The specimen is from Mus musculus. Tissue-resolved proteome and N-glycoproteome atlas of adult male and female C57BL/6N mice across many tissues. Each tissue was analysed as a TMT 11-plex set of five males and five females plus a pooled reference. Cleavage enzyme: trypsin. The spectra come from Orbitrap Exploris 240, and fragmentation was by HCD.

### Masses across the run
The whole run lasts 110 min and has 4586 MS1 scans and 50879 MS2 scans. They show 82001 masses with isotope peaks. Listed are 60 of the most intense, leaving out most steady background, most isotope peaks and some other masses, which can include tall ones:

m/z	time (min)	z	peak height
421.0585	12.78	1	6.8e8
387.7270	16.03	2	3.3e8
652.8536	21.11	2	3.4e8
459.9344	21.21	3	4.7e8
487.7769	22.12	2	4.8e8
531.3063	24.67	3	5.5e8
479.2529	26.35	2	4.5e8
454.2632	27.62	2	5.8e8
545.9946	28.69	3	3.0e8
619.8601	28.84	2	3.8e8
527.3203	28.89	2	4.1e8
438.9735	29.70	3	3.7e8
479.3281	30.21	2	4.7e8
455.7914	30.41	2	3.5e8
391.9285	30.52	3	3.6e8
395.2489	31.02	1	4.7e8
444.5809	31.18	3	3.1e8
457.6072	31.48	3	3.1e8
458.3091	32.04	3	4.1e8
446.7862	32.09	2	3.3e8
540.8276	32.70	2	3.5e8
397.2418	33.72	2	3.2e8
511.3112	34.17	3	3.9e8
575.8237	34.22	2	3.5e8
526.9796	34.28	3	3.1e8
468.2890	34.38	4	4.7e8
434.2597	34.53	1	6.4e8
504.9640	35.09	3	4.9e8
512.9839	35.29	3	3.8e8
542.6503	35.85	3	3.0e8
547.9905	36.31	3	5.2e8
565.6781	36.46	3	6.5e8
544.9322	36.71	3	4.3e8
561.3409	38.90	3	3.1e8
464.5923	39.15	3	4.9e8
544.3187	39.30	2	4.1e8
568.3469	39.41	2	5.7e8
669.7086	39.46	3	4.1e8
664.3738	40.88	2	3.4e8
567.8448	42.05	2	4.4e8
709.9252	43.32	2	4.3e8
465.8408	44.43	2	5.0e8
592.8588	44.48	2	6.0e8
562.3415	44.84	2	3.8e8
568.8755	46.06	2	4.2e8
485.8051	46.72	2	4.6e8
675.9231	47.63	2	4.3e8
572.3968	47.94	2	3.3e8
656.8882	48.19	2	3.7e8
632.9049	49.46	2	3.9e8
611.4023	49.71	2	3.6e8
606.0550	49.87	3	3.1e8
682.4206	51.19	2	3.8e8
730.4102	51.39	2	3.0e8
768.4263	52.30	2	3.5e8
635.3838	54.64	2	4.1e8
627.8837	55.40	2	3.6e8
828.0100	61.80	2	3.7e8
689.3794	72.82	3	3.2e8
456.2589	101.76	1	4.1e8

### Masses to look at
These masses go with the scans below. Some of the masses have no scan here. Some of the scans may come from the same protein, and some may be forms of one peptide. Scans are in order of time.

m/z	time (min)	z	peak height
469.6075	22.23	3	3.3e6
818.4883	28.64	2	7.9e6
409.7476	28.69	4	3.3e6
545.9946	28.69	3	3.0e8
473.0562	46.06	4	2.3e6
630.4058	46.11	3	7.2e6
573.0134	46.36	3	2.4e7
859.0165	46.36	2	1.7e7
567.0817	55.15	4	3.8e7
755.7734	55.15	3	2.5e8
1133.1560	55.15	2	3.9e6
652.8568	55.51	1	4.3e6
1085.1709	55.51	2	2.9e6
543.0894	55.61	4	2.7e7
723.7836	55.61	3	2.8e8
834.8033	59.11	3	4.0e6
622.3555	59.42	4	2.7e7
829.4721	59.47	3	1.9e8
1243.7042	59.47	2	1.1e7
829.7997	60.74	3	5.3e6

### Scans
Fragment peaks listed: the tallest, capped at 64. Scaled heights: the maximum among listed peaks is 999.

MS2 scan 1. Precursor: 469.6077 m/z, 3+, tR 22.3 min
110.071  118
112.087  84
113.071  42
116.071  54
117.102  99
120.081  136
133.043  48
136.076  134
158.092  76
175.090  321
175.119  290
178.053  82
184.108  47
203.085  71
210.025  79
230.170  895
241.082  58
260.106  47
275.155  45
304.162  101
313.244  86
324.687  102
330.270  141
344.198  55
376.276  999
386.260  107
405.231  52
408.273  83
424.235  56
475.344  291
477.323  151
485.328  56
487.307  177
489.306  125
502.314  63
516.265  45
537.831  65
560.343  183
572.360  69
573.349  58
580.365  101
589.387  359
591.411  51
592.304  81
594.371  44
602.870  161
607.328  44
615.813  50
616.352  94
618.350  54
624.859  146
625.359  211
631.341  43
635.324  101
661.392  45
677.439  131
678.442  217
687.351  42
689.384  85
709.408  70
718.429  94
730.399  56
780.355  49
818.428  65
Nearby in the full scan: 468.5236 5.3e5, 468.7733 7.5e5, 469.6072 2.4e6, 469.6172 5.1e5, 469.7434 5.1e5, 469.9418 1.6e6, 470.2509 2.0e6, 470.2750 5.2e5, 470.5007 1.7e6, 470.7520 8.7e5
Putative peptide: AMK(+229.16)EENVK(+229.16)
Certainty: 99%
Peaks accounted for: 376.276 = y_1, 230.170 = intact tag, 589.387 = y_3, 175.090 = a_2, 475.344 = y_2, 560.343 = b_3, 602.870 = y_6^2+, 718.429 = y_4, 616.352 = internal-K(+229.16)EE, 689.384 = b_4, 203.085 = b_2, 572.360 = y_3-NH3, 818.428 = b_5, 618.350 = internal-MK(+229.16)E, 661.392 = a_4

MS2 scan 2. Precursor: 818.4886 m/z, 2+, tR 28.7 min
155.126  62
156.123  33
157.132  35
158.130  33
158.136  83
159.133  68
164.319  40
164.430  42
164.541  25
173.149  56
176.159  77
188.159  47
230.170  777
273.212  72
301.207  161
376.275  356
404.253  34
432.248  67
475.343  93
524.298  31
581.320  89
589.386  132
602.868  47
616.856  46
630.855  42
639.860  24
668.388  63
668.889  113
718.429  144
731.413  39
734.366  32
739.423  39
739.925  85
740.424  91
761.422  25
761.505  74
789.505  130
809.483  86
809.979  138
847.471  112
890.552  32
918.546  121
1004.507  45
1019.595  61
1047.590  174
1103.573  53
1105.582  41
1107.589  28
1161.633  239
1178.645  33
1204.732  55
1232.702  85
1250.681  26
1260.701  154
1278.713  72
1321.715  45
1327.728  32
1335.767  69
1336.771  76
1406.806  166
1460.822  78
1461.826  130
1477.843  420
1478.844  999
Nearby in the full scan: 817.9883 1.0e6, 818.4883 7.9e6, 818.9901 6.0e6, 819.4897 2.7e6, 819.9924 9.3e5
Relative to scan 1, the neutral mass is about 229.16 Da heavier. Recurring here: that scan's y_1, y_2, y_3, y_4 and y_6^2+. Moved by the same mass: that scan's b_2 to 432.248, b_3 to 789.505, b_4 to 918.546, b_5 to 1047.590.
Putative peptide: (+229.16)-AMK(+229.16)EENVK(+229.16)
Certainty: 99%
Peaks accounted for: 230.170 = intact tag, 376.275 = y_1, 1161.633 = b_6, 1047.590 = b_5, 301.207 = b_1, 1260.701 = b_7, 718.429 = y_4, 809.979 = parent-NH3^2+, 589.386 = y_3, 789.505 = b_3, 918.546 = b_4, 847.471 = y_5, 475.343 = y_2, 581.320 = b_6^2+, 809.483 = parent-H2O^2+, 1232.702 = a_7, 1336.771 = y_7 isotope, 761.505 = a_3, 273.212 = a_1, 1335.767 = y_7, 432.248 = b_2, 668.388 = y_7^2+, 1019.595 = a_5, 1204.732 = y_6, 602.868 = y_6^2+, 630.855 = b_7^2+, 404.253 = a_2, 890.552 = a_4, 524.298 = b_5^2+

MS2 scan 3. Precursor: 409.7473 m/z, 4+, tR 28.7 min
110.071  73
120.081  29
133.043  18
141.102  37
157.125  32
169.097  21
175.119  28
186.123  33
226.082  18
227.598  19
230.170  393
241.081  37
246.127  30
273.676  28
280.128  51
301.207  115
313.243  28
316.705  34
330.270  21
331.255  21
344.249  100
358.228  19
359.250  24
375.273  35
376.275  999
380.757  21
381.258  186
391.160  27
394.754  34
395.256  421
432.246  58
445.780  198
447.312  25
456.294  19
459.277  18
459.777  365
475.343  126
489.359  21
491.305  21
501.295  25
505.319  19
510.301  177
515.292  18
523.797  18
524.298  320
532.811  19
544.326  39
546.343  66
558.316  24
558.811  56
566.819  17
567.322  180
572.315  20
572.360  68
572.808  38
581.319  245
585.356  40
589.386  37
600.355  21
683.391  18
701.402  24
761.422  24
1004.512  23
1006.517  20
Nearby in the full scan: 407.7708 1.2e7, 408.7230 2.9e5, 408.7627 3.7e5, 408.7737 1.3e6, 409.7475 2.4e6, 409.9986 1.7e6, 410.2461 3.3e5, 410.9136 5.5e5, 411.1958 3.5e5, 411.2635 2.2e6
Same neutral mass as scan 2, in a different charge state and at about the same time. Recurring here: scan 2's b_1, b_2, b_5^2+, b_6^2+, y_1, y_2 and y_3.
Putative peptide: (+229.16)-AMK(+229.16)EENVK(+229.16)
Certainty: 99%
Peaks accounted for: 376.275 = y_1, 395.256 = b_3^2+, 230.170 = intact tag, 459.777 = b_4^2+, 524.298 = b_5^2+, 581.319 = b_6^2+, 475.343 = y_2, 301.207 = b_1, 572.360 = y_3-NH3, 432.246 = b_2, 572.808 = b_6-NH3^2+, 589.386 = y_3, 701.402 = y_4-NH3, 359.250 = y_1-NH3, 572.315 = b_6-H2O^2+, 515.292 = b_5-H2O^2+

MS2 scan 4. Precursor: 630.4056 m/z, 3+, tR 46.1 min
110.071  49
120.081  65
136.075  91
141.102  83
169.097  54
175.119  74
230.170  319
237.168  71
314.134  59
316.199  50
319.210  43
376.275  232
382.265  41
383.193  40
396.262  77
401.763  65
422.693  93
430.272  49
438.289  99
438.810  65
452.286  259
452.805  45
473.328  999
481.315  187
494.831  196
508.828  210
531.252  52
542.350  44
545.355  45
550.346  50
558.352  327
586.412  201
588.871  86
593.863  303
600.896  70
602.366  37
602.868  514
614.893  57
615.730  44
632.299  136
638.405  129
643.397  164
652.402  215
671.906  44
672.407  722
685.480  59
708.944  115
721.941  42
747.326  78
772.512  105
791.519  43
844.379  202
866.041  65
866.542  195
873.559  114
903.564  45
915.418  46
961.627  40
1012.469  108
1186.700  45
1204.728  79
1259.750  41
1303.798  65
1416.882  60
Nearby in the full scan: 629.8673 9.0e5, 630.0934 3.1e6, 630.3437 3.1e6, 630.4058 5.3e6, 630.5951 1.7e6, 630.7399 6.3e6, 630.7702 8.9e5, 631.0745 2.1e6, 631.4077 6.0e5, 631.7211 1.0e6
Putative peptide: (+229.16)-GK(+229.16)GTTITSVLPK(+229.16)
Certainty: 99%
Peaks accounted for: 473.328 = y_2, 602.868 = b_8^2+, 230.170 = intact tag, 593.863 = b_8-H2O^2+, 452.286 = b_5^2+, 376.275 = y_1, 652.402 = b_9^2+, 508.828 = b_6^2+, 586.412 = y_3, 643.397 = b_9-H2O^2+, 708.944 = b_10^2+, 873.559 = y_6, 772.512 = y_5, 1204.728 = b_8, 237.168 = y_2^2+, 401.763 = b_4^2+, 1303.798 = b_9, 1416.882 = b_10, 685.480 = y_4, 550.346 = b_7-H2O^2+, 903.564 = b_5

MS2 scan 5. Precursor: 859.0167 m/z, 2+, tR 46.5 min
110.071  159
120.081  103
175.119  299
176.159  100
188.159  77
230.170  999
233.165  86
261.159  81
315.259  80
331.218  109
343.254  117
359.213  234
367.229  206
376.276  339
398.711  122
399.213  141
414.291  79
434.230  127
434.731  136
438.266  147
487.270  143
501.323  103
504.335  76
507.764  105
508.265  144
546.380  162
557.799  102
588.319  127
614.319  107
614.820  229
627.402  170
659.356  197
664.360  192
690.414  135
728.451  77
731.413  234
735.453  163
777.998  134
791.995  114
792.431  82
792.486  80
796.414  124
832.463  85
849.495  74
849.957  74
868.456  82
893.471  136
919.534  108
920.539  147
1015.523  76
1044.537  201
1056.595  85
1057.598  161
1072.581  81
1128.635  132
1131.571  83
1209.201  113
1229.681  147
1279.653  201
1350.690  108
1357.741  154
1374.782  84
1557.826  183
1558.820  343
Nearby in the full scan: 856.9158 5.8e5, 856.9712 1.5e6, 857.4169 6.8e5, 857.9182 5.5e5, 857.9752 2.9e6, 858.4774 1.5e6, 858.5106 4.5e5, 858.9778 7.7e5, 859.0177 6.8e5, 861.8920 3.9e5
Putative peptide: (+229.16)-IASVQTNEVGLK(+229.16)
Certainty: 85%
Peaks accounted for: 230.170 = intact tag, 376.276 = y_1, 546.380 = y_3, 1357.741 = y_11-NH3, 343.254 = b_1, 501.323 = b_3, 1374.782 = y_11, 1072.581 = b_8, 315.259 = a_1, 414.291 = b_2, 728.451 = b_5

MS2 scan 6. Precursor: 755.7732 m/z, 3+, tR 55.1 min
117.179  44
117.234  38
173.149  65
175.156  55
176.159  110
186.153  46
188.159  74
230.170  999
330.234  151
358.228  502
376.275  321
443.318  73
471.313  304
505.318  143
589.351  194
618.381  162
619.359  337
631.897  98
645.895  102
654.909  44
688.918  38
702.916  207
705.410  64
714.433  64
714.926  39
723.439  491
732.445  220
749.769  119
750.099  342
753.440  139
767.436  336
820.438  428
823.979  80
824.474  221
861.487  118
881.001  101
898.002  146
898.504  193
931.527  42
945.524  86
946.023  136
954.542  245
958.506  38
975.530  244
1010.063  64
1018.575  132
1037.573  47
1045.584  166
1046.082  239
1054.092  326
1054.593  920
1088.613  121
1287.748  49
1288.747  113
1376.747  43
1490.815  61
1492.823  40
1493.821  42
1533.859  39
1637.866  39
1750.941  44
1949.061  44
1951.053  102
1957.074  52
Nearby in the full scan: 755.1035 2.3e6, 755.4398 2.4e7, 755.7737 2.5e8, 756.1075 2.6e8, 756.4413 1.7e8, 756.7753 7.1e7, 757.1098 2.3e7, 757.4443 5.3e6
Putative peptide: (+229.16)-QLFSDK(+229.16)LNEINEK(+229.16)
Certainty: 99%
Peaks accounted for: 230.170 = intact tag, 358.228 = b_1, 723.439 = y_8^2+, 820.438 = b_5, 750.099 = parent-NH3^3+, 619.359 = y_3, 767.436 = b_9^2+, 376.275 = y_1, 471.313 = b_2, 954.542 = y_12^2+, 975.530 = y_6, 824.474 = y_10^2+, 732.445 = y_4, 702.916 = b_8^2+, 589.351 = b_6^2+, 898.504 = y_11^2+ isotope, 618.381 = b_3, 330.234 = a_1, 898.002 = y_11^2+, 505.318 = y_2, 946.023 = y_12-NH3^2+, 1088.613 = y_7, 749.769 = parent-H2O^3+, 861.487 = y_5, 645.895 = b_7^2+, 881.001 = b_11^2+, 945.524 = b_12^2+, 823.979 = b_10^2+, 443.318 = a_2, 714.433 = y_4-H2O, 705.410 = b_4, 714.926 = y_8-NH3^2+, 1533.859 = b_9, 958.506 = y_6-NH3

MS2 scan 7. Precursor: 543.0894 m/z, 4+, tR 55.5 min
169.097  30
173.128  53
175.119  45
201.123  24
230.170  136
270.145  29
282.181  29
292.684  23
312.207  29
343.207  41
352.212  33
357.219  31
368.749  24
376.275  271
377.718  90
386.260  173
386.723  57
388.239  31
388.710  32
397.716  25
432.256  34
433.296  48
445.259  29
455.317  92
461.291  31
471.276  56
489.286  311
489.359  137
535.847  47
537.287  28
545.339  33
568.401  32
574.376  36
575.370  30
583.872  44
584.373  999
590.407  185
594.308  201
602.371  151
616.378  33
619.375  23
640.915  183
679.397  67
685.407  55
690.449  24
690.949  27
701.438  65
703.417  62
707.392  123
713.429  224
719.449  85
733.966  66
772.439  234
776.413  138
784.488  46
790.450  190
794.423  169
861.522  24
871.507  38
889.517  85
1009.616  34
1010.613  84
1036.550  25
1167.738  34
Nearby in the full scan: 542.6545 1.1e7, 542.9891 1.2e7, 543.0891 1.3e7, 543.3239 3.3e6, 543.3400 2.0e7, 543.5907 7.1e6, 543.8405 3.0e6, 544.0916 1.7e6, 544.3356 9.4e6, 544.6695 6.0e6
Putative peptide: (+229.16)-GTTITSVLPK(+229.16)PALVASR
Certainty: 99%
Peaks accounted for: 584.373 = y_9^2+, 489.286 = b_3, 772.439 = b_6-H2O, 713.429 = y_7, 790.450 = b_6, 640.915 = y_10^2+, 602.371 = b_4, 230.170 = intact tag, 455.317 = internal-PK(+229.16), 889.517 = b_7, 733.966 = y_12^2+, 703.417 = b_5, 471.276 = b_3-H2O, 685.407 = b_5-H2O, 535.847 = y_8^2+, 784.488 = y_13^2+, 175.119 = y_1, 871.507 = b_7-H2O, 574.376 = a_4, 432.256 = y_4, 1167.738 = y_9, 616.378 = y_6, 545.339 = y_5, 568.401 = internal-LPK(+229.16), 357.219 = y_7^2+, 388.239 = b_2, 461.291 = a_3, 575.370 = y_9-H2O^2+, 169.097 = internal-PA, 282.181 = internal-PAL, 690.949 = y_11^2+ isotope, 861.522 = a_7, 690.449 = y_11^2+
Probably mixed in: (+229.16)-GYSGISLETLK(+229.16) (3+, m/z 542.65): 376.275 = y_1, 489.359 = y_2, 537.287 = b_3, 590.407 = y_3, 594.308 = b_4, 707.392 = b_5, 719.449 = y_4, 794.423 = b_6, 1036.550 = b_8

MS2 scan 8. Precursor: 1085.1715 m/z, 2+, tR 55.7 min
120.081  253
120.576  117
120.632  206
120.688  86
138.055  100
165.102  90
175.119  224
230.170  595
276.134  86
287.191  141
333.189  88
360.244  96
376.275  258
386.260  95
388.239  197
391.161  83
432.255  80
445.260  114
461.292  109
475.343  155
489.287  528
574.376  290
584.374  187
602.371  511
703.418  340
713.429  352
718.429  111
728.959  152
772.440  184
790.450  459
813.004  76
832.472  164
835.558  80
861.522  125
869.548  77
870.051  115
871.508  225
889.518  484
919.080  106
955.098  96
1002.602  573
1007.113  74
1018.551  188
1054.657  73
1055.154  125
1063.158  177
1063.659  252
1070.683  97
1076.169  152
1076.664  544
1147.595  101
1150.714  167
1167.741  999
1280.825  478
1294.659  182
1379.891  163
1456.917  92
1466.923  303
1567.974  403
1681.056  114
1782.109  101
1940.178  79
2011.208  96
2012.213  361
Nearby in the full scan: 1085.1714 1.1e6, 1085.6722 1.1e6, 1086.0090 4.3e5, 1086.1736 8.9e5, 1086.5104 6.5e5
Same neutral mass as scan 7, at another charge and at about the same time. Shared peaks include scan 7's b_5, b_6, b_7, y_1, y_4, y_7, y_9 and y_9^2+.
Putative peptide: (+229.16)-GTTITSVLPK(+229.16)PALVASR
Certainty: 99%
Peaks accounted for: 1167.741 = y_9, 230.170 = intact tag, 1002.602 = b_8, 1076.664 = parent-NH3^2+, 489.287 = b_3, 602.371 = b_4, 889.518 = b_7, 1280.825 = y_10, 790.450 = b_6, 1567.974 = y_13, 713.429 = y_7, 703.418 = b_5, 1466.923 = y_12, 574.376 = a_4, 871.508 = b_7-H2O, 175.119 = y_1, 388.239 = b_2, 584.374 = y_9^2+, 772.440 = b_6-H2O, 1150.714 = y_9-NH3, 1379.891 = y_11, 1076.169 = parent-H2O^2+, 728.959 = b_10^2+, 287.191 = b_1, 861.522 = a_7, 870.051 = b_13^2+ isotope, 1681.056 = y_14, 461.292 = a_3, 919.080 = b_14^2+, 1782.109 = y_15, 1070.683 = y_8, 360.244 = a_2, 1456.917 = b_10, 333.189 = y_3, 835.558 = internal-PK(+229.16)PALV, 432.255 = y_4, 869.548 = b_13^2+, 813.004 = b_12^2+

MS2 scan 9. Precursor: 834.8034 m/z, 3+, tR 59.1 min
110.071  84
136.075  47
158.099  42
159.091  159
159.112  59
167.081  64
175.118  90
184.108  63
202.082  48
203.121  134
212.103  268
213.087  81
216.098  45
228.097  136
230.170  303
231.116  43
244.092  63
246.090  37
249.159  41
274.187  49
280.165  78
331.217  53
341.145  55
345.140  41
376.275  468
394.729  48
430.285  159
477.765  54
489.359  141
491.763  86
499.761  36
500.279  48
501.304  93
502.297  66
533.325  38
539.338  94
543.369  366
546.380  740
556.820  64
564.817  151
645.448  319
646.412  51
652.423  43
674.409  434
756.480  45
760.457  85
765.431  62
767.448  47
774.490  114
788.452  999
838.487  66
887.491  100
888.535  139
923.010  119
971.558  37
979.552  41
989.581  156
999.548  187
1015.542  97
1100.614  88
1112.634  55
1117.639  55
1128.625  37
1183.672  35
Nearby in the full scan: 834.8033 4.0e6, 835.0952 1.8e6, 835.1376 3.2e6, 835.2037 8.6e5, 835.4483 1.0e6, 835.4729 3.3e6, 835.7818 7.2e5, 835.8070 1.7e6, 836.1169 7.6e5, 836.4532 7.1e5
Compared with scan 5, the neutral mass is about 785.37 Da heavier. Shared peaks include scan 5's y_1 and y_3. Moved by the same mass: that scan's b_1 to 1128.625 (b_8 here).
Putative peptide: (+229.16)-TVLMNP(+15.99)NIASVQTNEVGLK(+229.16)
Certainty: 99%
Peaks accounted for: 788.452 = b_5, 546.380 = y_3, 376.275 = y_1, 674.409 = b_4, 543.369 = b_3, 645.448 = y_4, 230.170 = intact tag, 430.285 = b_2, 989.581 = y_7, 489.359 = y_2, 888.535 = y_6, 228.097 = internal-NP(+15.99), 774.490 = y_5, 1015.542 = b_7, 1100.614 = y_8-NH3, 760.457 = a_5, 244.092 = internal-NE, 1117.639 = y_8, 331.217 = b_1, 646.412 = a_4, 216.098 = internal-TN, 756.480 = y_5-H2O, 345.140 = internal-TNE, 246.090 = internal-MN, 1128.625 = b_8

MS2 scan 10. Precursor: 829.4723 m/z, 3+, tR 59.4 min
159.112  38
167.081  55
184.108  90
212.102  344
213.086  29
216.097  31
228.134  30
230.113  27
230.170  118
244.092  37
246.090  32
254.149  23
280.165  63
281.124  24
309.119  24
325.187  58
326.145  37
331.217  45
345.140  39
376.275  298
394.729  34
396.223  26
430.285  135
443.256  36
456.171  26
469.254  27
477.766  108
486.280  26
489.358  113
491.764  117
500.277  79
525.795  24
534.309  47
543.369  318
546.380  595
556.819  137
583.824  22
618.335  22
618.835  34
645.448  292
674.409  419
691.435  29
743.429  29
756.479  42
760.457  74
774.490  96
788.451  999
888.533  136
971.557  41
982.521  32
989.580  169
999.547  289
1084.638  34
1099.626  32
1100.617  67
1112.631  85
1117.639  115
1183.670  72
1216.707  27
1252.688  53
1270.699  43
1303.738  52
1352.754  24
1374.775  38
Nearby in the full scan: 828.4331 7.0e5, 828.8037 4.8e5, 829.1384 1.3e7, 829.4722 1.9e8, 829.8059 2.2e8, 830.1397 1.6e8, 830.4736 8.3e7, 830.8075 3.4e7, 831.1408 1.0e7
Compared with scan 9, the neutral mass is about 15.99 Da lighter. Shared peaks include that scan's y_1, y_2, y_3, y_4, y_5, y_6, y_7 and y_8. Moved by the same mass: that scan's b_7 to 999.547, b_8 to 1112.631.
Putative peptide: (+229.16)-TVLMNPNIASVQTNEVGLK(+229.16)
Certainty: 99%
Peaks accounted for: 788.451 = b_5, 546.380 = y_3, 674.409 = b_4, 212.102 = internal-NP, 543.369 = b_3, 376.275 = y_1, 645.448 = y_4, 999.547 = b_7, 989.580 = y_7, 888.533 = y_6, 430.285 = b_2, 230.170 = intact tag, 1117.639 = y_8, 489.358 = y_2, 774.490 = y_5, 184.108 = internal-NP-CO, 1112.631 = b_8, 760.457 = a_5, 1183.670 = b_9, 1100.617 = y_8-NH3, 325.187 = internal-PNI, 1252.688 = b_10-H2O, 1303.738 = y_10, 331.217 = b_1, 1270.699 = b_10, 756.479 = y_5-H2O, 971.557 = a_7, 345.140 = internal-TNE, 1374.775 = y_11, 326.145 = internal-NPN, 244.092 = internal-NE, 1084.638 = a_8, 982.521 = b_7-NH3, 1099.626 = y_8-H2O, 246.090 = internal-MN, 216.097 = internal-TN, 228.134 = internal-NI, 1216.707 = y_9, 230.113 = internal-QT, 396.223 = internal-PNIA

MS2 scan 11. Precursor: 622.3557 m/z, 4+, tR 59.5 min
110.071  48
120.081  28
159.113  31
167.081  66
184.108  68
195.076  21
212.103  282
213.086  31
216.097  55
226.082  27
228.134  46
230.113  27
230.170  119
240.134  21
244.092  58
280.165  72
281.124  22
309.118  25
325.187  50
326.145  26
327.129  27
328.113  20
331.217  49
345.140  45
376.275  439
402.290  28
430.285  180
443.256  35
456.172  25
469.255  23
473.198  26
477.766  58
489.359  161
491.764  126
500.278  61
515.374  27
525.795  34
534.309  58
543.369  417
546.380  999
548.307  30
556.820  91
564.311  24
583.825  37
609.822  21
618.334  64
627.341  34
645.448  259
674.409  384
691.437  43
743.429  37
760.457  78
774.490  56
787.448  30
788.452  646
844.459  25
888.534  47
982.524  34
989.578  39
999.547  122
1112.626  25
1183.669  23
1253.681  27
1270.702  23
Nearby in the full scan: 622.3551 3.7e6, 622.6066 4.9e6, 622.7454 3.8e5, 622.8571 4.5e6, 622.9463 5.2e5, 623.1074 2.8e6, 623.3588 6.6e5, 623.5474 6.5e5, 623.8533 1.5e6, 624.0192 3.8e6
Same neutral mass as scan 10, at another charge and at about the same time. Recurring here: scan 10's b_10, y_1, y_2, y_3, y_4, y_5, y_6 and y_7.
Putative peptide: (+229.16)-TVLMNPNIASVQTNEVGLK(+229.16)
Certainty: 99%
Peaks accounted for: 546.380 = y_3, 788.452 = b_5, 376.275 = y_1, 543.369 = b_3, 674.409 = b_4, 212.103 = internal-NP, 645.448 = y_4, 430.285 = b_2, 489.359 = y_2, 999.547 = b_7, 230.170 = intact tag, 760.457 = a_5, 184.108 = internal-NP-CO, 244.092 = internal-NE, 774.490 = y_5, 216.097 = internal-TN, 325.187 = internal-PNI, 331.217 = b_1, 888.534 = y_6, 228.134 = internal-NI, 345.140 = internal-TNE, 989.578 = y_7, 982.524 = b_7-NH3, 402.290 = a_2, 230.113 = internal-QT, 1253.681 = b_10-NH3, 515.374 = a_3, 226.082 = internal-NE-H2O, 327.129 = internal-TNE-H2O, 326.145 = internal-NPN, 473.198 = internal-QTNE, 1112.626 = b_8, 1183.669 = b_9, 1270.702 = b_10

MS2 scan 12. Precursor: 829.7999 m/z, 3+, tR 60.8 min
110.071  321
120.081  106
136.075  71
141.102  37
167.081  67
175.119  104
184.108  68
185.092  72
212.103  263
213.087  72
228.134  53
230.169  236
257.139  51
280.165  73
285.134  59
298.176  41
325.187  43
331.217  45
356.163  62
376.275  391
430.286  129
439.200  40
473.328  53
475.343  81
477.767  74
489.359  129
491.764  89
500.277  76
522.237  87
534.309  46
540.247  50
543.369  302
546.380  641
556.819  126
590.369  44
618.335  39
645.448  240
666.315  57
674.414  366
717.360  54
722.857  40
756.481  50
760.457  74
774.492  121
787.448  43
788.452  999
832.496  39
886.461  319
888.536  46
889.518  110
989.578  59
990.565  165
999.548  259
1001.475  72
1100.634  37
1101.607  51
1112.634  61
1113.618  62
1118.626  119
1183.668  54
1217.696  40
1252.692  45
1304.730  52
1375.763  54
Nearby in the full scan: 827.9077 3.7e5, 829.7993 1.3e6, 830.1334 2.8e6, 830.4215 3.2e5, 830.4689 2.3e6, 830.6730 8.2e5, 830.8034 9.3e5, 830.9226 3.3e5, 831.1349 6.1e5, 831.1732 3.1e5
Relative to scan 10, the neutral mass is about 0.98 Da heavier. Shared peaks include scan 10's b_7, b_8, b_9, y_1, y_2, y_3, y_4 and y_5. Shifted by that mass: that scan's y_6 to 889.518, y_7 to 990.565, y_8 to 1118.626, y_9 to 1217.696, y_10 to 1304.730.
Putative peptide: (+229.16)-TVLMNPNIASVQTN(+0.98)EVGLK(+229.16)
Certainty: 98%
Peaks accounted for: 788.452 = b_5, 546.380 = y_3, 376.275 = y_1, 674.414 = b_4, 543.369 = b_3, 212.103 = internal-NP, 999.548 = b_7, 645.448 = y_4, 230.169 = intact tag, 990.565 = y_7, 489.359 = y_2, 430.286 = b_2, 774.492 = y_5, 1118.626 = y_8, 889.518 = y_6, 760.457 = a_5, 184.108 = internal-NP-CO, 1112.634 = b_8, 1183.668 = b_9, 1375.763 = y_11, 228.134 = internal-NI, 1304.730 = y_10, 1101.607 = y_8-NH3, 756.481 = y_5-H2O, 1252.692 = b_10-H2O, 331.217 = b_1, 325.187 = internal-PNI, 1217.696 = y_9

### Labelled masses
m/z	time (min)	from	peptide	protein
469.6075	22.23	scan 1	AMK(+229.16)EENVK(+229.16)	Cps1
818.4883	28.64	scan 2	(+229.16)-AMK(+229.16)EENVK(+229.16)	Cps1
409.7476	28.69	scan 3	(+229.16)-AMK(+229.16)EENVK(+229.16)	Cps1
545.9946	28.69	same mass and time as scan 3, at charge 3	(+229.16)-AMK(+229.16)EENVK(+229.16)	Cps1
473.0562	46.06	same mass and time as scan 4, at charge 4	(+229.16)-GK(+229.16)GTTITSVLPK(+229.16)	Cps1
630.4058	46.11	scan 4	(+229.16)-GK(+229.16)GTTITSVLPK(+229.16)	Cps1
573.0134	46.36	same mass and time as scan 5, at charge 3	(+229.16)-IASVQTNEVGLK(+229.16)	Cps1
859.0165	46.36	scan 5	(+229.16)-IASVQTNEVGLK(+229.16)	Cps1
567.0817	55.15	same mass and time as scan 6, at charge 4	(+229.16)-QLFSDK(+229.16)LNEINEK(+229.16)	Cps1
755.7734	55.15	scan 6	(+229.16)-QLFSDK(+229.16)LNEINEK(+229.16)	Cps1
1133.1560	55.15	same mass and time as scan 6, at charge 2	(+229.16)-QLFSDK(+229.16)LNEINEK(+229.16)	Cps1
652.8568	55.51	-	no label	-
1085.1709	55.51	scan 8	(+229.16)-GTTITSVLPK(+229.16)PALVASR	Cps1
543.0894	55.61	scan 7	(+229.16)-GTTITSVLPK(+229.16)PALVASR	Cps1
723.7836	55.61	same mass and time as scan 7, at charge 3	(+229.16)-GTTITSVLPK(+229.16)PALVASR	Cps1
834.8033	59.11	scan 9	(+229.16)-TVLMNP(+15.99)NIASVQTNEVGLK(+229.16)	Cps1
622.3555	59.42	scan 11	(+229.16)-TVLMNPNIASVQTNEVGLK(+229.16)	Cps1
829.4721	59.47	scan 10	(+229.16)-TVLMNPNIASVQTNEVGLK(+229.16)	Cps1
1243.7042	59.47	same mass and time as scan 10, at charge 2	(+229.16)-TVLMNPNIASVQTNEVGLK(+229.16)	Cps1
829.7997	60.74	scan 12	(+229.16)-TVLMNPNIASVQTN(+0.98)EVGLK(+229.16)	Cps1

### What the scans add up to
- Scans 1, 2, 3, 4, 5, 6, 7, 8, 9, 10, 11 and 12: 6 peptides of Carbamoyl-phosphate synthase [ammonia], mitochondrial (Cps1, Q8C196). These scans cover residues 401-419, 451-477 and 548-560 of its 1500 residues.